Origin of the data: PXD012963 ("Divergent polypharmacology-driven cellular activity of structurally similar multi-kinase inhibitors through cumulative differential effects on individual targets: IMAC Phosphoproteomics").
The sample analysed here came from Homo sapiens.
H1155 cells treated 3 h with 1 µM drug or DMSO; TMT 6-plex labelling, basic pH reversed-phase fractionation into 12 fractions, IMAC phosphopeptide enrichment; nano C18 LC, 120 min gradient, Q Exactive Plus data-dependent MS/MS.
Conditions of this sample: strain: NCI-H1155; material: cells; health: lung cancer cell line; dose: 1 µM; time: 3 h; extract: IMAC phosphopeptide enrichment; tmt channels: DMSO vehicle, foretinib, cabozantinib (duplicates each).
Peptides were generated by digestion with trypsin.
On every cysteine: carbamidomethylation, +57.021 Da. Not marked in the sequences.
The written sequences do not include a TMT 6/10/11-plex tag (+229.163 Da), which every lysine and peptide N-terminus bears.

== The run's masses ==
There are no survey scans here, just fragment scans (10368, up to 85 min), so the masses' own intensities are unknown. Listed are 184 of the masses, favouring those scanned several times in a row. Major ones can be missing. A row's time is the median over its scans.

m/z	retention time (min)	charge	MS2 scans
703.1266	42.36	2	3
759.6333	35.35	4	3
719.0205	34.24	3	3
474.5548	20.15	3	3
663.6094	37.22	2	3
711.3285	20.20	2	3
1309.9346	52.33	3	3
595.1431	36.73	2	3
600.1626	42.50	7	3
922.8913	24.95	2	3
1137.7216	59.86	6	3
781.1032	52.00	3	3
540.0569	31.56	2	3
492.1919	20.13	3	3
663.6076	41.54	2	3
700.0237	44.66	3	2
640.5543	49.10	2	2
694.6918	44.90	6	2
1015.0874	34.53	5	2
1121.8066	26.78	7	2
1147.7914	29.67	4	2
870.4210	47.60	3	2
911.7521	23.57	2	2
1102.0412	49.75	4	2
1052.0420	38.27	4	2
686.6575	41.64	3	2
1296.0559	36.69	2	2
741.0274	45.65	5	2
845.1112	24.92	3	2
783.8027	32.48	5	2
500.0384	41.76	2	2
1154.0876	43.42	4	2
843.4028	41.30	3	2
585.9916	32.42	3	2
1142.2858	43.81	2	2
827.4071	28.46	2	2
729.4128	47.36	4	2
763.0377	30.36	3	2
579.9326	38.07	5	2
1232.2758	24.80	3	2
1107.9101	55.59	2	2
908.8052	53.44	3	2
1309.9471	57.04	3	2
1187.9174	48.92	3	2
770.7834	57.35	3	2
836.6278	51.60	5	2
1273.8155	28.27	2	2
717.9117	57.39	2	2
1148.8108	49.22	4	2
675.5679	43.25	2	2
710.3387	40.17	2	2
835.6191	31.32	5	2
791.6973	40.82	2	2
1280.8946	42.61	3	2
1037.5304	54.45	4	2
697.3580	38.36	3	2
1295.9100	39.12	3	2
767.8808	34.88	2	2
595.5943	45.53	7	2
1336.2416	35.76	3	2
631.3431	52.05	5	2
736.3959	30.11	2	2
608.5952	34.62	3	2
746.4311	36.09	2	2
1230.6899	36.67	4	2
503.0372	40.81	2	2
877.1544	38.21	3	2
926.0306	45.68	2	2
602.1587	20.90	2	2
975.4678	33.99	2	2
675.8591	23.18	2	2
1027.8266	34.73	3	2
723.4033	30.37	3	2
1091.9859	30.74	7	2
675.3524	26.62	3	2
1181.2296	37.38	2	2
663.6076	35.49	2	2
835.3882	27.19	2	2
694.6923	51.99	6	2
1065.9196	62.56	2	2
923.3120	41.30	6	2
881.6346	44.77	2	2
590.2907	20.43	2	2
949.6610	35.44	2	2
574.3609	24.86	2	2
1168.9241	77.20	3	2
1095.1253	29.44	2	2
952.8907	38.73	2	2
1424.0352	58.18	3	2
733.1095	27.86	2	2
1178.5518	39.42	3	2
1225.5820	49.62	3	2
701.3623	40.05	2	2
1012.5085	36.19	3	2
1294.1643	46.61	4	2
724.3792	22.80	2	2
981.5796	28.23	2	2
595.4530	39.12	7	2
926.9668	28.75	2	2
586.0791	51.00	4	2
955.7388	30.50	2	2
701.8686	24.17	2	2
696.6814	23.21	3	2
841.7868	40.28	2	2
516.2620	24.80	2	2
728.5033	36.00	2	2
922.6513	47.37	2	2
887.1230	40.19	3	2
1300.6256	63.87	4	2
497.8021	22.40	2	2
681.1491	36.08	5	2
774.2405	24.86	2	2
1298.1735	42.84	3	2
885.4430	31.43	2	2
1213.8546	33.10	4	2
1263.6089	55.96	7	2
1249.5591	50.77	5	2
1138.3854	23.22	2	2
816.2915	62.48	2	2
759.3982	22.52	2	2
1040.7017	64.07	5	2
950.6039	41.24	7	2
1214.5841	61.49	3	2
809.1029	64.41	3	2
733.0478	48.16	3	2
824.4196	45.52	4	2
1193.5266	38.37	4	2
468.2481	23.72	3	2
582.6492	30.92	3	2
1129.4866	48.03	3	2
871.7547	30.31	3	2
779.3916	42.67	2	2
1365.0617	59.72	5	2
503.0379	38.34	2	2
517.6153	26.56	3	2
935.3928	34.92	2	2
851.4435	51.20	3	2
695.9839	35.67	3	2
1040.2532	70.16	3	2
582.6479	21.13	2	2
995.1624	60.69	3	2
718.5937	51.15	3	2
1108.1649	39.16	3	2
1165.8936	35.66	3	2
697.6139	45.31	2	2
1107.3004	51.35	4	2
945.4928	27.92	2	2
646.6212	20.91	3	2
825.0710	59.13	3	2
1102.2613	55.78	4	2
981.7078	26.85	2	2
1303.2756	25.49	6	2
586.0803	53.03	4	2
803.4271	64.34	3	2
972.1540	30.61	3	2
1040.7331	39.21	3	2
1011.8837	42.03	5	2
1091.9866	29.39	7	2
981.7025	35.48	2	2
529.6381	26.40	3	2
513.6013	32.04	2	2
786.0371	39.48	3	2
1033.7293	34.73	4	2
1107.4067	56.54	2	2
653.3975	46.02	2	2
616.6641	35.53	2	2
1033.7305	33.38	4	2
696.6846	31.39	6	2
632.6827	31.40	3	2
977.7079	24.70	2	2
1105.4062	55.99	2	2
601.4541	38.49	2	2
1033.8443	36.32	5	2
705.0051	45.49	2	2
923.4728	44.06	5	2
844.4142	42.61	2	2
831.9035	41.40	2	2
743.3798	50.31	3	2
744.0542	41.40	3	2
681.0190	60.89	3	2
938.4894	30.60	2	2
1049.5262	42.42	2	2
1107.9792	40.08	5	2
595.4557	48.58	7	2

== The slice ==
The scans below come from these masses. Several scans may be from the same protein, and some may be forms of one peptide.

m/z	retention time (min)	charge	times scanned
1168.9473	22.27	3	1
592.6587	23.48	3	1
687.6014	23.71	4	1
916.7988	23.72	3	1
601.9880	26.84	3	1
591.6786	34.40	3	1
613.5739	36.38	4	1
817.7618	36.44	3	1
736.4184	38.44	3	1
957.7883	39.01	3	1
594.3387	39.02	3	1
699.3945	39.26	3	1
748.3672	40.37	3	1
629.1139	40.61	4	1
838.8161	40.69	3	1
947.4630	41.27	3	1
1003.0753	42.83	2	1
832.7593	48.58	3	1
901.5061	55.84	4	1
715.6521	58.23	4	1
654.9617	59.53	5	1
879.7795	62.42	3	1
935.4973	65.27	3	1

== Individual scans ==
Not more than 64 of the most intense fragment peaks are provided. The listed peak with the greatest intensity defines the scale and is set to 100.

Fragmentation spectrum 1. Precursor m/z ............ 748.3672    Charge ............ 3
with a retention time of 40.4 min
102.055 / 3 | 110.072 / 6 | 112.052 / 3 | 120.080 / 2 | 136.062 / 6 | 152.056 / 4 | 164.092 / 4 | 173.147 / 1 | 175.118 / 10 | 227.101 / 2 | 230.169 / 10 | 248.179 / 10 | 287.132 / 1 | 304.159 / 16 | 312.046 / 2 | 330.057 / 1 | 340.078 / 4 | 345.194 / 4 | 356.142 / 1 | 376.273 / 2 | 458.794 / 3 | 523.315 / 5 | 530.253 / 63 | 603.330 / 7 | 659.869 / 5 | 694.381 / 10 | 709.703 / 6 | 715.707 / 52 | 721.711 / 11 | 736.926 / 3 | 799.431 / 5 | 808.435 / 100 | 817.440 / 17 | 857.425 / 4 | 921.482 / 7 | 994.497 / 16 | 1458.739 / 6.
Labelled peaks: {"y1+": 175.118, "y2+": 304.159, "y4+": 530.253, "b1+": 345.194, "b4++": 458.794, "b5++": 523.315, "b6++": 603.330, "b7++": 659.869, "b10++": 857.425, "y2-NH3+": 287.132, "b8-H3PO4++": 694.381, "b10-H3PO4++": 808.435, "b12-H3PO4++": 921.482, "precursor-H3PO4+++": 715.707, "internal PE": 227.101, "internal PEE": 356.142, "immonium E": 102.055, "intact tag": 230.169}
Top candidate: DTLKECLS(+79.97)LDPEER
Probability correct: 0.99

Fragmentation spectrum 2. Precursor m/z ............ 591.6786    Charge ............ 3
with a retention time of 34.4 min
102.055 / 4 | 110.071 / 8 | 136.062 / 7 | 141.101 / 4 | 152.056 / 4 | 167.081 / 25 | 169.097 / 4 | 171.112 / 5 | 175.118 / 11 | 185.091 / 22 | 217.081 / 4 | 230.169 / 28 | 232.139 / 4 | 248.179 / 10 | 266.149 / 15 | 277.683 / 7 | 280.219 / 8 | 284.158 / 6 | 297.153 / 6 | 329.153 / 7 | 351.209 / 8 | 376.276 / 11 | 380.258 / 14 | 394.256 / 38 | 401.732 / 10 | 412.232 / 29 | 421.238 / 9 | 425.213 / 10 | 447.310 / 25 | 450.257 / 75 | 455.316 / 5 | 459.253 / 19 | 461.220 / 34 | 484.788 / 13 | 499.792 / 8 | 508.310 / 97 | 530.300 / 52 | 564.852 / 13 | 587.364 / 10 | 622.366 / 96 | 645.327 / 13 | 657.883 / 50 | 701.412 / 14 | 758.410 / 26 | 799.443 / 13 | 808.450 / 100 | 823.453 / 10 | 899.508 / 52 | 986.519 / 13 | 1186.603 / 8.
Labelled peaks: {"y1+": 175.118, "y2+": 232.139, "y5+": 530.300, "y6+": 645.327, "y7+": 758.410, "y9+": 986.519, "y11+": 1186.603, "b3++": 394.256, "b5++": 508.310, "b6++": 564.852, "b7++": 622.366, "b8++": 657.883, "y3-NH3+": 329.153, "b5-NH3++": 499.792, "immonium E": 102.055, "intact tag": 230.169}
Top candidate: KAELDIDALNGR
Probability correct: 0.99

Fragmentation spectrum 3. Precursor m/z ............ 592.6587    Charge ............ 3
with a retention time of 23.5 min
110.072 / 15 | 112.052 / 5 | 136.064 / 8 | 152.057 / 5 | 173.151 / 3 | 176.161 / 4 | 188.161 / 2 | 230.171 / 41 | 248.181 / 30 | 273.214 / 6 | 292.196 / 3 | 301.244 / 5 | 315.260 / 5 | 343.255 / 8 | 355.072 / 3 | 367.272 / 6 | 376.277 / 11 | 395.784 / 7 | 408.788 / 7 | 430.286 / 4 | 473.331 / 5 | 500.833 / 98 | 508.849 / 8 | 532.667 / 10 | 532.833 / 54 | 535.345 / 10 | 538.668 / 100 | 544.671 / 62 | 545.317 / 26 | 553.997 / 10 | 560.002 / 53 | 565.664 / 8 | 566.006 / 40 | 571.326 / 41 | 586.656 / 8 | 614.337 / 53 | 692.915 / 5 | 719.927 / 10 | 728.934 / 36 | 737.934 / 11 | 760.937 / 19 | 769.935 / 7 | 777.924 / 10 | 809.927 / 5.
Labelled peaks: {"y1+": 376.277, "y2++": 367.272, "y5++": 532.833, "b1+": 343.255, "b2+": 430.286, "b3+": 545.317, "y5-CH4SO++": 500.833, "b4-H3PO4+": 614.337, "a1+": 315.260, "precursor-H3PO4+++": 560.002, "precursor-CH4SO+++": 571.326, "precursor-H2O+++": 586.656, "intact tag": 230.171}
Top candidate: LSDS(+79.97)PSM(+15.99)KK
Probability correct: 0.99

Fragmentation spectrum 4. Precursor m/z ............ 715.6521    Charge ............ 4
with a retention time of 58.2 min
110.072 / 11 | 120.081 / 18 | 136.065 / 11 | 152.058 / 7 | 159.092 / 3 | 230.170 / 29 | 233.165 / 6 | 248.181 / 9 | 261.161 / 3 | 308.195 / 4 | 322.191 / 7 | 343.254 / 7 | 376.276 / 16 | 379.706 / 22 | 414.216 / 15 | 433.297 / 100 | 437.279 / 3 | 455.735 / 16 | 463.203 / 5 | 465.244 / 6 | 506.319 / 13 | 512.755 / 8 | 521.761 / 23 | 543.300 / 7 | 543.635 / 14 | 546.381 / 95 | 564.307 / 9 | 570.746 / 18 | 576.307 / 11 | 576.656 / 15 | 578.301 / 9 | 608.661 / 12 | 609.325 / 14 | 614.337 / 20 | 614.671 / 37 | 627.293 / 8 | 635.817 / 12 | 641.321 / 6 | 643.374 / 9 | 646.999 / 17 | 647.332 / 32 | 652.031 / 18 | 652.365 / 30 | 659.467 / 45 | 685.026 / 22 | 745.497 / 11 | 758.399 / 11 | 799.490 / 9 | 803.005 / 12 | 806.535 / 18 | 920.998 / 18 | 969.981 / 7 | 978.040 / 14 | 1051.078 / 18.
Labelled peaks: {"y1+": 376.276, "y2+": 433.297, "y3+": 546.381, "y4+": 659.467, "y5+": 806.535, "y9++": 745.497, "y10++": 803.005, "b1+": 343.254, "b2+": 506.319, "b3+": 643.374, "b3++": 322.191, "b4+": 758.399, "b4++": 379.706, "b5++": 463.203, "b7++": 570.746, "b8++": 627.293, "b12++": 969.981, "b12+++": 646.999, "b5-H3PO4++": 414.216, "b7-H3PO4++": 521.761, "b8-H3PO4++": 578.301, "b9-H3PO4++": 635.817, "b12-H3PO4++": 920.998, "b14-H3PO4++": 1051.078, "internal LF-CO": 233.165, "internal LF": 261.161, "immonium H": 110.072, "immonium F": 120.081, "intact tag": 230.170, "b12+++ M+1": 647.332}
Top candidate: LYHDS(+79.97)TNIDKVNLFILGK with an M+2 precursor
Probability correct: 0.98

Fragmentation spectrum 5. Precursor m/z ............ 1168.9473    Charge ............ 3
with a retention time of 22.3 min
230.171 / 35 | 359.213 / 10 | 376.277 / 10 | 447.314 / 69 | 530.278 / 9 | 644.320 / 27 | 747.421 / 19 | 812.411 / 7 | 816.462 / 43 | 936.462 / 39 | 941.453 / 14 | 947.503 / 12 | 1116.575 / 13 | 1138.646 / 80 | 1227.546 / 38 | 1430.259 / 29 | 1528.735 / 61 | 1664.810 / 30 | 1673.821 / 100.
Labelled peaks: {"y1+": 376.277, "y2+": 447.314, "y6+": 747.421, "y8+": 947.503, "y12++": 816.462, "y16++": 1138.646, "y22++": 1430.259, "b1+": 359.213, "b3+": 530.278, "b4+": 644.320, "b6+": 812.411, "b7+": 941.453, "b10+": 1227.546, "b14++": 936.462, "intact tag": 230.171}
Top candidate: EGNNPAENGDAKTDQAQKAEGAGDAK with an M+2 precursor
Probability correct: 0.90

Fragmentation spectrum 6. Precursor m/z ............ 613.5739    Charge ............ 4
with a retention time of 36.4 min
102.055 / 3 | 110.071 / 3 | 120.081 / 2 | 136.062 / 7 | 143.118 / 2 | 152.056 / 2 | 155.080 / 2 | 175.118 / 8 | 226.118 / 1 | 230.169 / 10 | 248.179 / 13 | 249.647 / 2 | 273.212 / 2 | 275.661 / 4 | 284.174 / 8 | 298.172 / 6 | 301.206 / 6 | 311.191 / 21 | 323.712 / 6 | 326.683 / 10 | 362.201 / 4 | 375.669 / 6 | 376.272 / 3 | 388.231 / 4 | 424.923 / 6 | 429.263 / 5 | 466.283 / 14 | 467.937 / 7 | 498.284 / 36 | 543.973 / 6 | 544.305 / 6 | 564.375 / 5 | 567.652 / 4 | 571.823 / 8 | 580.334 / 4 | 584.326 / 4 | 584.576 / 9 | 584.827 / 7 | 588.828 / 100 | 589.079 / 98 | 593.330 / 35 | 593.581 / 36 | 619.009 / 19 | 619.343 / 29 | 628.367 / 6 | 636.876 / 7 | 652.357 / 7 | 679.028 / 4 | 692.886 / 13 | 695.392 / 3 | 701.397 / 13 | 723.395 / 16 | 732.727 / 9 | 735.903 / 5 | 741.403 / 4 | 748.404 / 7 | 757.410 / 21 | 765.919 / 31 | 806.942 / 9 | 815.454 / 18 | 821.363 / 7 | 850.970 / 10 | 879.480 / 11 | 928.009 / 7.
Labelled peaks: {"y1+": 175.118, "y3++": 323.712, "y4++": 388.231, "y5++": 466.283, "y5+++": 311.191, "y7++": 580.334, "y8++": 636.876, "y8+++": 424.923, "y9++": 701.397, "y9+++": 467.937, "y10++": 765.919, "y11++": 815.454, "y11+++": 543.973, "y12++": 850.970, "y12+++": 567.652, "y13++": 879.480, "y14++": 928.009, "y14+++": 619.009, "b1+": 301.206, "b2+": 429.263, "b6+": 821.363, "y7-NH3++": 571.823, "y8-NH3++": 628.367, "y9-NH3++": 692.886, "y10-NH3++": 757.410, "y11-NH3++": 806.942, "b3-H3PO4+": 498.284, "b5-H3PO4+": 652.357, "b6-H3PO4+": 723.395, "a1+": 273.212, "precursor-H3PO4++++": 588.828, "internal PG": 155.080, "internal PGA": 226.118, "immonium E": 102.055, "intact tag": 230.169, "y11+++ M+1": 544.305, "precursor-H3PO4++++ M+1": 589.079, "y14+++ M+1": 619.343}
Top candidate: AQS(+79.97)PGAVEEILDRENKR with an M+1 precursor
Probability correct: 0.99

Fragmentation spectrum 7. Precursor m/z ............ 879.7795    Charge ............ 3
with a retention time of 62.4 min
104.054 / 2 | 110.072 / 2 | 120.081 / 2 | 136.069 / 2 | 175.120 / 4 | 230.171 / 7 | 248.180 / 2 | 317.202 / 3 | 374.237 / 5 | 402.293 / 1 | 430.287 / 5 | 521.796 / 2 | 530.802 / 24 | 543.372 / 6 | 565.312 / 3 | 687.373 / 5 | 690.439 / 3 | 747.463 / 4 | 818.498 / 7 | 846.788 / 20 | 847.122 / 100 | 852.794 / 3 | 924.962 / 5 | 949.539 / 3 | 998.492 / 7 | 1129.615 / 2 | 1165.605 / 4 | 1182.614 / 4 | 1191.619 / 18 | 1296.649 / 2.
Labelled peaks: {"y1+": 175.120, "y5++": 374.237, "y8++": 530.802, "b1+": 317.202, "b2+": 430.287, "b3+": 543.372, "b4+": 690.439, "b5+": 747.463, "b6+": 818.498, "b7+": 949.539, "b9+": 1165.605, "b10+": 1296.649, "y8-H2O++": 521.796, "y9-H3PO4+": 1129.615, "y9-H3PO4++": 565.312, "y11-H3PO4++": 687.373, "y16-H3PO4++": 924.962, "y17-H3PO4++": 998.492, "b19-H3PO4++": 1182.614, "a2+": 402.293, "precursor-H3PO4+++": 846.788, "immonium M": 104.054, "immonium F": 120.081, "intact tag": 230.171, "precursor-H3PO4+++ M+1": 847.122}
Top candidate: SLLFGAMSEMIS(+79.97)PSEKGSAR with an M+1 precursor
Probability correct: 0.65
Other contenders: SLLFGAMSEMISPSEKGS(+79.97)AR with an M+1 precursor (0.25); SLLFGAMSEMISPS(+79.97)EKGSAR with an M+1 precursor (0.10)
Localization is not certain.

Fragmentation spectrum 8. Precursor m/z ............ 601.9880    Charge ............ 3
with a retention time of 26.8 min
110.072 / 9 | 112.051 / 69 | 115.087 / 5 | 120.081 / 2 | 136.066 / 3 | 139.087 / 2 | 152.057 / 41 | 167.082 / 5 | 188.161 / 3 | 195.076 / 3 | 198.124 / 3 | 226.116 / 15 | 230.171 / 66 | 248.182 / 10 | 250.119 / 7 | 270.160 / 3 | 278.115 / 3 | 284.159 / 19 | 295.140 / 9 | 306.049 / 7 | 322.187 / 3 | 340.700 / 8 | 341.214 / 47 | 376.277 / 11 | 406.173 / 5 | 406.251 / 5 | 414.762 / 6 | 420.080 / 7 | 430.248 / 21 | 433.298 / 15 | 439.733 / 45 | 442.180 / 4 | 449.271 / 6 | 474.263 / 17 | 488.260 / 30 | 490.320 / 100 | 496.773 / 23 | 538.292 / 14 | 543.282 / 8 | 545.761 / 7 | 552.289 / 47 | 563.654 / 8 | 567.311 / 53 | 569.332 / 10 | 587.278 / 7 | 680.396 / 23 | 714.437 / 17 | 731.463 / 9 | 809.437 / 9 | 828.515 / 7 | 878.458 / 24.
Labelled peaks: {"y1+": 376.277, "y2+": 433.298, "y3+": 490.320, "y5+": 731.463, "y6+": 828.515, "y6++": 414.762, "b2+": 430.248, "b3+": 567.311, "b3++": 284.159, "b4+": 680.396, "b4++": 340.700, "b5+": 809.437, "y5-NH3+": 714.437, "y6-NH3++": 406.251, "y7-H3PO4++": 449.271, "b6-H3PO4+": 878.458, "b6-H3PO4++": 439.733, "b7-H3PO4++": 488.260, "b8-H3PO4++": 552.289, "precursor-H3PO4+++": 569.332, "immonium H": 110.072, "intact tag": 230.171}
Top candidate: AEHLES(+79.97)PQLGGK
Probability correct: 0.99

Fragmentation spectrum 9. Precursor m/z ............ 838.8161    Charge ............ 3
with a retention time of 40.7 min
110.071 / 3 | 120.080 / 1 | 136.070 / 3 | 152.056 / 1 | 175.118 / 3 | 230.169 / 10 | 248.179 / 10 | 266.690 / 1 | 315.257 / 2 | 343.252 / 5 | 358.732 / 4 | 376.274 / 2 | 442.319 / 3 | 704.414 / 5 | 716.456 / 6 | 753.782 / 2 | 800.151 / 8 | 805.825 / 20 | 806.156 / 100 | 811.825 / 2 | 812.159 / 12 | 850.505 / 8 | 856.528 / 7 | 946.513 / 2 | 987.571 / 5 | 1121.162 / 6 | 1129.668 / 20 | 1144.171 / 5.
Labelled peaks: {"y1+": 175.118, "y2++": 266.690, "y4+": 716.456, "y4++": 358.732, "b1+": 343.252, "b2+": 442.319, "b4+": 704.414, "b6+": 946.513, "y11-H3PO4++": 856.528, "y13-H3PO4++": 987.571, "b11-H3PO4++": 850.505, "a1+": 315.257, "precursor-H3PO4+++": 805.825, "immonium F": 120.080, "intact tag": 230.169, "precursor-H3PO4+++ M+1": 806.156}
Top candidate: LVFDNQLTIKS(+79.97)PSKR with an M+1 precursor
Probability correct: 0.90
Other contenders: LVFDNQLT(+79.97)IKSPSKR with an M+1 precursor (0.05)
Localization is not certain.

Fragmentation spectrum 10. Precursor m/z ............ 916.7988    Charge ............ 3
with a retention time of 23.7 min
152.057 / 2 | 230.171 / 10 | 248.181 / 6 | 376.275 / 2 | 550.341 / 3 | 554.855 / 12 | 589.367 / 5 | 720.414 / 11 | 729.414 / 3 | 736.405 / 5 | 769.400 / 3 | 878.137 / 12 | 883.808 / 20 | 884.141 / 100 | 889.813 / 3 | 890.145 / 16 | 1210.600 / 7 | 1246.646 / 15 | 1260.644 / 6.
Labelled peaks: {"y1+": 376.275, "y3+": 550.341, "y5+": 736.405, "y9+": 1210.600, "b5++": 554.855, "b8++": 769.400, "b6-H3PO4++": 589.367, "b8-H3PO4++": 720.414, "precursor-H3PO4+++": 883.808, "intact tag": 230.171, "precursor-H3PO4+++ M+1": 884.141}
Top candidate: LHKRDS(+79.97)FDNCSLGESSK with an M+1 precursor
Probability correct: 0.90

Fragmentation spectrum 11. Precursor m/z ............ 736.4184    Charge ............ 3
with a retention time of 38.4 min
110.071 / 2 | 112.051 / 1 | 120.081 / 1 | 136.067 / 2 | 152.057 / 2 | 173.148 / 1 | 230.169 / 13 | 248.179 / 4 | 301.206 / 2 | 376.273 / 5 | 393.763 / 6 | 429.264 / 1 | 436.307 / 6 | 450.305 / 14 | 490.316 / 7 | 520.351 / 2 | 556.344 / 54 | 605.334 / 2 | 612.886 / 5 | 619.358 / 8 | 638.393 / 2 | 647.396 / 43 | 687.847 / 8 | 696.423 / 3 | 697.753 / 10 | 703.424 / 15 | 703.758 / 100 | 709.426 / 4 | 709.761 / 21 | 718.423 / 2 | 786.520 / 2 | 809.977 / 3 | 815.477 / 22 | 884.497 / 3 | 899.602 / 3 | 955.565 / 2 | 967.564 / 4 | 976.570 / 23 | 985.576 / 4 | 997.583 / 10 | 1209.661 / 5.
Labelled peaks: {"y1+": 376.273, "y2+": 490.316, "y3+": 619.358, "y4+": 718.423, "y5+": 815.477, "b1+": 301.206, "b2+": 429.264, "b3+": 786.520, "b3++": 393.763, "b4+": 899.602, "b4++": 450.305, "b6++": 556.344, "b7++": 612.886, "y6-H3PO4+": 884.497, "y7-H3PO4+": 997.583, "y9-H3PO4+": 1209.661, "y9-H3PO4++": 605.334, "b8-H3PO4++": 647.396, "b11-H3PO4++": 809.977, "precursor-H3PO4+++": 703.424, "intact tag": 230.169, "precursor-H3PO4+++ M+1": 703.758}
Top candidate: AQKLPDLS(+79.97)PVENK with an M+1 precursor
Probability correct: 0.99

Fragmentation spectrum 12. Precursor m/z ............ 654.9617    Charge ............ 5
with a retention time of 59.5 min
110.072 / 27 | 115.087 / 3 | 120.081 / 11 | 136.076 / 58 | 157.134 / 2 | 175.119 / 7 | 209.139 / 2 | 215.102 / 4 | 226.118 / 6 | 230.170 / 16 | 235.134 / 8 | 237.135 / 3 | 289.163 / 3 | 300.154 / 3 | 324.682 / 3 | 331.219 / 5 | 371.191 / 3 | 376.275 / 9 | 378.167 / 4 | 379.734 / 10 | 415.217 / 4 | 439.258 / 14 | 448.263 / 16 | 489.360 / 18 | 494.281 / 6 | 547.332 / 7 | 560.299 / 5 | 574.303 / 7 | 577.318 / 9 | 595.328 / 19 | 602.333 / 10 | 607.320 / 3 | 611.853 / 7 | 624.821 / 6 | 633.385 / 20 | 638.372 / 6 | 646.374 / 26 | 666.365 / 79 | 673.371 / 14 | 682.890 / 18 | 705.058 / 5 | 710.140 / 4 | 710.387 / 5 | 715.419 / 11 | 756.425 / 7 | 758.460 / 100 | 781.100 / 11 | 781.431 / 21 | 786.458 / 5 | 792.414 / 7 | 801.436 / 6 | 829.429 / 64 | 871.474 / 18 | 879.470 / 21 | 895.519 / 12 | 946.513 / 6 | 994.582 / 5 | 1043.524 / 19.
Labelled peaks: {"y1+": 376.275, "y2+": 489.360, "y5+": 758.460, "y5++": 379.734, "y6+": 895.519, "y6++": 448.263, "y7+": 994.582, "y8++": 547.332, "y9++": 611.853, "y11++": 682.890, "y12++": 756.425, "y15+++": 705.058, "y17+++": 781.100, "b1+": 331.219, "b2+": 494.281, "b3+": 595.328, "b4+": 666.365, "b5+": 829.429, "b7+": 1043.524, "b11++": 879.470, "y6-H2O++": 439.258, "y10-H2O++": 638.372, "b3-H2O+": 577.318, "a5+": 801.436, "internal VH-CO": 209.139, "internal VD": 215.102, "internal VH": 237.135, "internal AEV": 300.154, "internal AAEV": 371.191, "internal YVD": 378.167, "internal EKD": 602.333, "internal DLEK": 715.419, "immonium H": 110.072, "immonium F": 120.081, "immonium Y": 136.076, "intact tag": 230.170, "y17+++ M+1": 781.431}
Top candidate: TYTAYVDLEKDFAAEVVHPGDLK with an M+2 precursor
Probability correct: 0.99

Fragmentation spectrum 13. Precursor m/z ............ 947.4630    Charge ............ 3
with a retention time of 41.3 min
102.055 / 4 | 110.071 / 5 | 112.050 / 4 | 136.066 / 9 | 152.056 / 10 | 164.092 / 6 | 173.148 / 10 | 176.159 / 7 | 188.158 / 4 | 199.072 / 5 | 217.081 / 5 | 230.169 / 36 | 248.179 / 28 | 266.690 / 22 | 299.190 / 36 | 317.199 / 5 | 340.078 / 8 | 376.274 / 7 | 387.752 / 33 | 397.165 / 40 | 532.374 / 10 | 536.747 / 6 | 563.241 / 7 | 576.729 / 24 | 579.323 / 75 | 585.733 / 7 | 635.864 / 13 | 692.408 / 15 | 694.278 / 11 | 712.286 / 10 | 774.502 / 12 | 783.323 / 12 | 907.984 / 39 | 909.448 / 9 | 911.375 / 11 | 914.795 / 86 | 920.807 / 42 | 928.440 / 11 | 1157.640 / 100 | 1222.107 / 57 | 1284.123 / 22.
Labelled peaks: {"y2+": 532.374, "y2++": 266.690, "y4+": 774.502, "y4++": 387.752, "y8+": 1157.640, "y8++": 579.323, "y9++": 635.864, "y10++": 692.408, "y15++": 907.984, "b1+": 397.165, "b4+": 712.286, "b5+": 783.323, "b6+": 911.375, "b3-H2O+": 563.241, "b4-H2O+": 694.278, "b7-H3PO4+": 928.440, "precursor-H3PO4+++": 914.795, "internal SE-H2O": 199.072, "internal SE": 217.081, "immonium E": 102.055, "intact tag": 230.169}
Top candidate: S(+79.97)PSMAQDSGASELLPNGDLEKR
Probability correct: 0.90

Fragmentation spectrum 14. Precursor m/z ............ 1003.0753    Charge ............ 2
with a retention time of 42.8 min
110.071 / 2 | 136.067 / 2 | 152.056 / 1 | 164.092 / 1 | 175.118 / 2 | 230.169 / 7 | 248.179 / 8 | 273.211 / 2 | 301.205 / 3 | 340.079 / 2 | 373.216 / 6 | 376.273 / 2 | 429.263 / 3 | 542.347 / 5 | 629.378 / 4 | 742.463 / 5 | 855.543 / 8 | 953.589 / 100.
Labelled peaks: {"y1+": 175.118, "y3+": 373.216, "b1+": 301.205, "b3+": 429.263, "b4+": 542.347, "b5+": 629.378, "b6+": 742.463, "b7+": 855.543, "a1+": 273.211, "intact tag": 230.169}
Top candidate: AAGISLIVPGKS(+79.97)PTR
Probability correct: 0.98

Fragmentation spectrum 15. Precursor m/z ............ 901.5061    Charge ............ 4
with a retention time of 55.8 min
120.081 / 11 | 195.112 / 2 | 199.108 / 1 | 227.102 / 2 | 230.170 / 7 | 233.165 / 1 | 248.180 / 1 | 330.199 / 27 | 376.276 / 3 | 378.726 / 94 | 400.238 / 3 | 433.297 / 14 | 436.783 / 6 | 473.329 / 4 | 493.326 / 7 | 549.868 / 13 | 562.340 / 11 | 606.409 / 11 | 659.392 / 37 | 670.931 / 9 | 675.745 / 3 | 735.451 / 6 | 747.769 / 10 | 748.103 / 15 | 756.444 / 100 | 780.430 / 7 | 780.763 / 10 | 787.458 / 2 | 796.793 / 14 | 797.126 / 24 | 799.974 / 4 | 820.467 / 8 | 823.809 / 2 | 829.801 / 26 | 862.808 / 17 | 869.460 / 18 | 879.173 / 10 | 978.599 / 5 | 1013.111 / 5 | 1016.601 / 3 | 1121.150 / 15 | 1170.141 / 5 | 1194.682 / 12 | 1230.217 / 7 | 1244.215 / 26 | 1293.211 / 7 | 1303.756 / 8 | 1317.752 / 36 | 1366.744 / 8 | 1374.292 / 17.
Labelled peaks: {"y1+": 376.276, "y2+": 433.297, "y3+": 562.340, "y4+": 659.392, "y4++": 330.199, "y5+": 756.444, "y5++": 378.726, "y7+": 1016.601, "b4++": 436.783, "b5++": 493.326, "b6++": 549.868, "b7++": 606.409, "b8++": 670.931, "b9++": 735.451, "b10++": 799.974, "b11++": 978.599, "b14++": 1170.141, "b14+++": 780.430, "b16++": 1293.211, "b17++": 1366.744, "b12-H3PO4++": 1013.111, "b14-H3PO4++": 1121.150, "b15-H3PO4++": 1194.682, "b16-H3PO4++": 1244.215, "b17-H3PO4++": 1317.752, "b18-H3PO4++": 1374.292, "internal PP": 195.112, "internal PE-CO": 199.108, "internal PE": 227.102, "immonium F": 120.081, "intact tag": 230.170, "b14+++ M+1": 780.763}
Top candidate: VKGEILLEEEKS(+79.97)TDFVFIPPEGK with an M+2 precursor
Probability correct: 0.90
Other contenders: VKGEILLEEEKST(+79.97)DFVFIPPEGK with an M+2 precursor (0.05)
Localization is not certain.

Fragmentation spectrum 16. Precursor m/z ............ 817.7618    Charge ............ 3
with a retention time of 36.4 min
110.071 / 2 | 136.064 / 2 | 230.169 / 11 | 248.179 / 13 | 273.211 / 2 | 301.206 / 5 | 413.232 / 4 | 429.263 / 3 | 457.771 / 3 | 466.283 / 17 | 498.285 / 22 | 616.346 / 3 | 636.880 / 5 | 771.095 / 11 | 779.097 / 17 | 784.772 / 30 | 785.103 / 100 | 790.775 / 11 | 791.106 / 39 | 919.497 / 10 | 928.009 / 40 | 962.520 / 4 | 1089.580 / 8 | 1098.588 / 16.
Labelled peaks: {"y5++": 466.283, "y8++": 636.880, "y14++": 928.009, "b1+": 301.206, "b2+": 429.263, "y5-NH3++": 457.771, "y14-NH3++": 919.497, "y15-H3PO4++": 962.520, "b3-H3PO4+": 498.285, "a1+": 273.211, "precursor-H3PO4+++": 784.772, "intact tag": 230.169, "precursor-H3PO4+++ M+1": 785.103}
Top candidate: AQS(+79.97)PGAVEEILDRENKR with an M+1 precursor
Probability correct: 0.90

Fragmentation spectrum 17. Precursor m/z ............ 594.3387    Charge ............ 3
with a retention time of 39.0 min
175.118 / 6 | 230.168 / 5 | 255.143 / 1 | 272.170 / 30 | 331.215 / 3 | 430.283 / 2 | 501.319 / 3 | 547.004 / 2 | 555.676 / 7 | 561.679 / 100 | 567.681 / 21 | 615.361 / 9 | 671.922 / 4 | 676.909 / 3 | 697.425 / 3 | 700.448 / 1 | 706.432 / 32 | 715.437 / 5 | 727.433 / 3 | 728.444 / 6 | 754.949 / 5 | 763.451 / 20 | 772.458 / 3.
Labelled peaks: {"y1+": 175.118, "y2+": 272.170, "b1+": 331.215, "b2+": 430.283, "b3+": 501.319, "b4+": 615.361, "b5+": 728.444, "b9++": 671.922, "y2-NH3+": 255.143, "y11-H3PO4++": 676.909, "b10-H3PO4++": 706.432, "a5+": 700.448, "precursor-H3PO4+++": 561.679, "intact tag": 230.168}
Top candidate: TVANLLSGKS(+79.97)PR
Probability correct: 0.98

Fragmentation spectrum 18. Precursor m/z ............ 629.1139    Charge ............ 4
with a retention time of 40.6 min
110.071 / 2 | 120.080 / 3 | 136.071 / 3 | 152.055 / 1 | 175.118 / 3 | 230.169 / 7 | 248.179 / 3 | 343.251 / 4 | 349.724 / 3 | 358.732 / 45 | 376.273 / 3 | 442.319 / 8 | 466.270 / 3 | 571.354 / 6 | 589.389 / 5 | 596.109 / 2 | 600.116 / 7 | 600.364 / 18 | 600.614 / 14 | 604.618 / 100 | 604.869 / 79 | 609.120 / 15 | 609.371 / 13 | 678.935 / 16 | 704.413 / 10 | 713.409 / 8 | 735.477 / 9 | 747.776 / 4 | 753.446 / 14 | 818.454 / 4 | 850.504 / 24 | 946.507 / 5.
Labelled peaks: {"y1+": 175.118, "y4++": 358.732, "b1+": 343.251, "b2+": 442.319, "b3+": 589.389, "b4+": 704.413, "b5+": 818.454, "b6+": 946.507, "y4-H2O++": 349.724, "y8-H3PO4++": 678.935, "y9-H3PO4++": 735.477, "b11-H3PO4++": 850.504, "precursor-H3PO4++++": 604.618, "immonium F": 120.080, "intact tag": 230.169, "precursor-H3PO4++++ M+1": 604.869}
Top candidate: LVFDNQLTIKS(+79.97)PSKR
Probability correct: 0.90

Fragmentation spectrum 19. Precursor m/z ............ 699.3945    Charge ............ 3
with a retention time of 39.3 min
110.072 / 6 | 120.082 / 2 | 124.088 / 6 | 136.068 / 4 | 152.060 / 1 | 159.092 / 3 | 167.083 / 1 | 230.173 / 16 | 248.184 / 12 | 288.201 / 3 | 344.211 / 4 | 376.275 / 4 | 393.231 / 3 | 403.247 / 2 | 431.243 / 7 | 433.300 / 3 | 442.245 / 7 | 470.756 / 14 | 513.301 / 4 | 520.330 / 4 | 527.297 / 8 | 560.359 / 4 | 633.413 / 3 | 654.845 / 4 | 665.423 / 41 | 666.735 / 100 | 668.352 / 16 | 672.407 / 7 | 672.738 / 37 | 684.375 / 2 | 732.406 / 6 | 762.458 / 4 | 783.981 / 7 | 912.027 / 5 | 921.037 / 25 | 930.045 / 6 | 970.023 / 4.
Labelled peaks: {"y1+": 376.275, "y2+": 433.300, "y3+": 520.330, "y4+": 633.413, "y5+": 762.458, "y6++": 560.359}
Top candidate: AVEEM(+15.99)NGKEISGK with an M+1 precursor
Probability correct: 0.75
Other contenders: AVEEM(+15.99)N(+0.98)GKEISGK (0.15)
Deamidation and a 13C precursor both add about 1 Da.

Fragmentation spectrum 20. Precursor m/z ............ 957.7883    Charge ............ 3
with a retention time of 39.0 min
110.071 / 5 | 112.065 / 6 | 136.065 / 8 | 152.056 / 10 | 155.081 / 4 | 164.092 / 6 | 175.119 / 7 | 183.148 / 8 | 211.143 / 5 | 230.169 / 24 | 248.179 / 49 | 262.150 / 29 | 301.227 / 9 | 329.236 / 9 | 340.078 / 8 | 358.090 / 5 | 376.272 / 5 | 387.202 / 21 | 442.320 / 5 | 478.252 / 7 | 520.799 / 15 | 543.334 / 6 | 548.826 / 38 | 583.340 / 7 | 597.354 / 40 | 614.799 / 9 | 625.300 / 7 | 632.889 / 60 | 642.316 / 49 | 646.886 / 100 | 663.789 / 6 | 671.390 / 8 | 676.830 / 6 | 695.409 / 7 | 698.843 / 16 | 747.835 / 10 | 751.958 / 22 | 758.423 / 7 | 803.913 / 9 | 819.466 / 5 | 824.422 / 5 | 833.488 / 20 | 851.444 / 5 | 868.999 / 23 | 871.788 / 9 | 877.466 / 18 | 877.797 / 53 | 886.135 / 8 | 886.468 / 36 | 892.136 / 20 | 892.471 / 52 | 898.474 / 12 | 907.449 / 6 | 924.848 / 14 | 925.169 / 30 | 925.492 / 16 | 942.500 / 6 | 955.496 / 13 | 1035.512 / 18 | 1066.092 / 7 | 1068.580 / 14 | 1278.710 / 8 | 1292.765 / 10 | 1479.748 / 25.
Labelled peaks: {"y1+": 175.119, "y2+": 262.150, "y7++": 387.202, "y12++": 663.789, "y14++": 747.835, "b3+": 543.334, "b4+": 671.390, "b5+": 758.423, "b6+": 886.468, "y12-H3PO4++": 614.799, "y14-H3PO4++": 698.843, "y16-H3PO4++": 803.913, "b7-H3PO4+": 955.496, "b8-H3PO4+": 1068.580, "b10-H3PO4+": 1278.710, "intact tag": 230.169}
Top candidate: ALEQSQS(+79.97)LPLPAPTSTS(+79.97)PSRGNSR with an M+1 precursor
Probability correct: 0.55
Other contenders: ALEQSQS(+79.97)LPLPAPTS(+79.97)TSPSRGNSR with an M+1 precursor (0.15); ALEQSQS(+79.97)LPLPAPT(+79.97)STSPSRGNSR with an M+1 precursor (0.05); ALEQSQS(+79.97)LPLPAPTST(+79.97)SPSRGNSR with an M+1 precursor (0.05); another sequence or form (0.20)
Localization is not certain.

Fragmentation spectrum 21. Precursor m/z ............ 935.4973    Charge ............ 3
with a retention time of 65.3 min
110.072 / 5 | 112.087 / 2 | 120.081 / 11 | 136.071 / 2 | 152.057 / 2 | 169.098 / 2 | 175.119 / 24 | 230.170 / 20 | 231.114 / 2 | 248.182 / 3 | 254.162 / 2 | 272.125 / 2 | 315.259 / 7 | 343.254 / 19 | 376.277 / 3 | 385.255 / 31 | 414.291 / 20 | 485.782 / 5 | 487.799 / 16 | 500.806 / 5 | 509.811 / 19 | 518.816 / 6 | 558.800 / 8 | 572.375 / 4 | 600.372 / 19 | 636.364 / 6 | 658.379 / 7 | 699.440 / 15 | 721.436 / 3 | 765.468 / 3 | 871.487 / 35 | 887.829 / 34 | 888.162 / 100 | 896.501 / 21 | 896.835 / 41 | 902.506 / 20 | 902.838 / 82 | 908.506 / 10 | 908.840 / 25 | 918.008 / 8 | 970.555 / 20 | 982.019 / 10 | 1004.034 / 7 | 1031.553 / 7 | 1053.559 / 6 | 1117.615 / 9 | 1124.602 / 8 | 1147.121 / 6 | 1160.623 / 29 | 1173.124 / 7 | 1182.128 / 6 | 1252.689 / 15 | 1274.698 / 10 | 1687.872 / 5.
Labelled peaks: {"y1+": 175.119, "y3+": 385.255, "y9++": 558.800, "b1+": 343.254, "b2+": 414.291, "b3+": 600.372, "b4+": 699.440, "b6+": 871.487, "b7+": 970.555, "b8+": 1117.615, "y7-H3PO4+": 765.468, "y9-H3PO4++": 509.811, "y12-H3PO4++": 658.379, "y17-H3PO4++": 918.008, "y19-H3PO4++": 1004.034, "y22-H3PO4++": 1182.128, "a1+": 315.259, "a3+": 572.375, "precursor-H3PO4+++": 902.506, "internal VGD": 272.125, "immonium R-NH3": 112.087, "immonium F": 120.081, "intact tag": 230.170, "precursor-H3PO4+++ M+1": 902.838}
Top candidate: LAWVGDVFTATPAEPRPLTS(+79.97)PLR with an M+1 precursor
Probability correct: 0.95
Other contenders: LAWVGDVFTATPAEPRPLT(+79.97)SPLR with an M+1 precursor (0.05)
Localization is not certain.

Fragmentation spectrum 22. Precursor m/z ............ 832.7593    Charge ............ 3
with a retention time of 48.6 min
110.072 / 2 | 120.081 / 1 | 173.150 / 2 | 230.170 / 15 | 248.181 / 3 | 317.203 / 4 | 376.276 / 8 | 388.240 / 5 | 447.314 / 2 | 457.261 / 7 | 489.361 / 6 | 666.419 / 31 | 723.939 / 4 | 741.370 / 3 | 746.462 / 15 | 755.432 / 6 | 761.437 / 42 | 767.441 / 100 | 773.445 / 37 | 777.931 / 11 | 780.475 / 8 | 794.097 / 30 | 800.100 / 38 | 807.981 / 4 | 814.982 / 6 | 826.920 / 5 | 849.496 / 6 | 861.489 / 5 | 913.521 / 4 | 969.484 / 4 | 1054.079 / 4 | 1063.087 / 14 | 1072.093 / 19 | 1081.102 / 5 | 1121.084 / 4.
Labelled peaks: {"y1+": 376.276, "y2+": 489.361, "y4+": 746.462, "y5+": 861.489, "y7++": 666.419, "y8++": 723.939, "y9++": 780.475, "b1+": 317.203, "b2+": 388.240, "y10-H3PO4++": 814.982, "b3-H3PO4+": 457.261, "b11-H3PO4++": 826.920, "precursor-H3PO4+++": 800.100, "intact tag": 230.170}
Top candidate: SAS(+79.97)QSS(+79.97)LDKLDQELK
Probability correct: 0.60
Other contenders: SAS(+79.97)QS(+79.97)SLDKLDQELK (0.20); SASQS(+79.97)S(+79.97)LDKLDQELK (0.15)
Localization is not certain.

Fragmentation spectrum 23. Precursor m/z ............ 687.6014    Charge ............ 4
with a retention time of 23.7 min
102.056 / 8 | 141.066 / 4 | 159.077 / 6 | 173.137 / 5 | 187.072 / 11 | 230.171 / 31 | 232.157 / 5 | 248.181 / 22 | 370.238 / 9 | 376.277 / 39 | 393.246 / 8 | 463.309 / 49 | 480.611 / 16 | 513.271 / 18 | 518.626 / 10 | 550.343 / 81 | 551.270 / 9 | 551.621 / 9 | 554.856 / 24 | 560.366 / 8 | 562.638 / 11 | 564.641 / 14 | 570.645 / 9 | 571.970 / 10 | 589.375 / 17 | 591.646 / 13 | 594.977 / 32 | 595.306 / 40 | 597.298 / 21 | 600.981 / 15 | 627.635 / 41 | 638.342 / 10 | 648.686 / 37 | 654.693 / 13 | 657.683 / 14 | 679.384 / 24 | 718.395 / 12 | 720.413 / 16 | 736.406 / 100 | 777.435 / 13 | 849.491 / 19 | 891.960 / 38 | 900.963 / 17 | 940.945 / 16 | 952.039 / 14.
Labelled peaks: {"y1+": 376.277, "y2+": 463.309, "y2++": 232.157, "y3+": 550.343, "y4+": 679.384, "y5+": 736.406, "y6+": 849.491, "b5++": 554.856, "b5+++": 370.238, "b8+++": 513.271, "y5-H2O+": 718.395, "b8-H3PO4++": 720.413, "b9-H3PO4++": 777.435, "b11-H3PO4++": 900.963, "b11-H2O++": 940.945, "internal GE-CO": 159.077, "internal GE": 187.072, "immonium E": 102.056, "intact tag": 230.171}
Top candidate: LHKRDS(+79.97)FDNCSLGESSK
Probability correct: 0.99

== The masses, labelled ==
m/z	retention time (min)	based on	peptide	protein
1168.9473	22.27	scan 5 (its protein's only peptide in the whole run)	EGNNPAENGDAKTDQAQKAEGAGDAK with an M+2 precursor	HMGN2 (rests on one peptide)
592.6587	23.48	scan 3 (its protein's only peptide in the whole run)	LSDS(+79.97)PSM(+15.99)KK	POLDIP3 (rests on one peptide)
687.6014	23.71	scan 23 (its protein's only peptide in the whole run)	LHKRDS(+79.97)FDNCSLGESSK	RIF1 (rests on one peptide)
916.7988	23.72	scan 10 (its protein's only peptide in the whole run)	LHKRDS(+79.97)FDNCSLGESSK with an M+1 precursor	RIF1 (rests on one peptide)
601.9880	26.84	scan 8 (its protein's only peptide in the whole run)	AEHLES(+79.97)PQLGGK	HOXC10 (rests on one peptide)
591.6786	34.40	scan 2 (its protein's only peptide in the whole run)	KAELDIDALNGR	CHD7 (rests on one peptide)
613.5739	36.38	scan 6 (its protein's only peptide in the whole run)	AQS(+79.97)PGAVEEILDRENKR with an M+1 precursor	BET1L (rests on one peptide)
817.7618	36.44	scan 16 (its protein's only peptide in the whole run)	AQS(+79.97)PGAVEEILDRENKR with an M+1 precursor	BET1L (rests on one peptide)
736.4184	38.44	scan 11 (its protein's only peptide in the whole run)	AQKLPDLS(+79.97)PVENK with an M+1 precursor	PRRC2C (rests on one peptide)
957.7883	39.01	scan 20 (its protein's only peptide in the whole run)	ALEQSQS(+79.97)LPLPAPTSTS(+79.97)PSRGNSR with an M+1 precursor (site uncertain)	MCF2L (rests on one peptide)
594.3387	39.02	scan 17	TVANLLSGKS(+79.97)PR	TCOF1
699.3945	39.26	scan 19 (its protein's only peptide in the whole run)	AVEEM(+15.99)NGKEISGK with an M+1 precursor (uncertain)	PABPC4 (rests on one peptide)
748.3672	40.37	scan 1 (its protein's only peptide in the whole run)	DTLKECLS(+79.97)LDPEER	NCOA7 (rests on one peptide)
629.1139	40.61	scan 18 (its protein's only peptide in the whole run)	LVFDNQLTIKS(+79.97)PSKR	CDC6 (rests on one peptide)
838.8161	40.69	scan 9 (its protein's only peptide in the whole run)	LVFDNQLTIKS(+79.97)PSKR with an M+1 precursor (site uncertain)	CDC6 (rests on one peptide)
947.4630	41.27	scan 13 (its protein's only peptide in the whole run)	S(+79.97)PSMAQDSGASELLPNGDLEKR	DNMT3A (rests on one peptide)
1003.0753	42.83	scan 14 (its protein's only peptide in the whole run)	AAGISLIVPGKS(+79.97)PTR	RAP1GAP (rests on one peptide)
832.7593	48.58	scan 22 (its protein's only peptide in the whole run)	SAS(+79.97)QSS(+79.97)LDKLDQELK (site uncertain)	SPAG9 (rests on one peptide)
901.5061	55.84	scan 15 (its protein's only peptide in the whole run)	VKGEILLEEEKS(+79.97)TDFVFIPPEGK with an M+2 precursor (site uncertain)	RIF1 (rests on one peptide)
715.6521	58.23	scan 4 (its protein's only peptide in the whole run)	LYHDS(+79.97)TNIDKVNLFILGK with an M+2 precursor	ARHGAP5 (rests on one peptide)
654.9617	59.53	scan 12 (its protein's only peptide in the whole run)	TYTAYVDLEKDFAAEVVHPGDLK with an M+2 precursor	YARS1 (rests on one peptide)
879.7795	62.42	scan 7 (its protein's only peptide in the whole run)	SLLFGAMSEMIS(+79.97)PSEKGSAR with an M+1 precursor (site uncertain)	TICRR (rests on one peptide)
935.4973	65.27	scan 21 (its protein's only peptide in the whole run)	LAWVGDVFTATPAEPRPLTS(+79.97)PLR with an M+1 precursor (site uncertain)	PRRC2A (rests on one peptide)

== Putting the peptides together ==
- Scans 10, 15 and 23: 2 peptides of Telomere-associated protein RIF1 (RIF1, Q5UIP0). These scans cover residues 1035-1057 and 1683-1699 of its 2472 residues.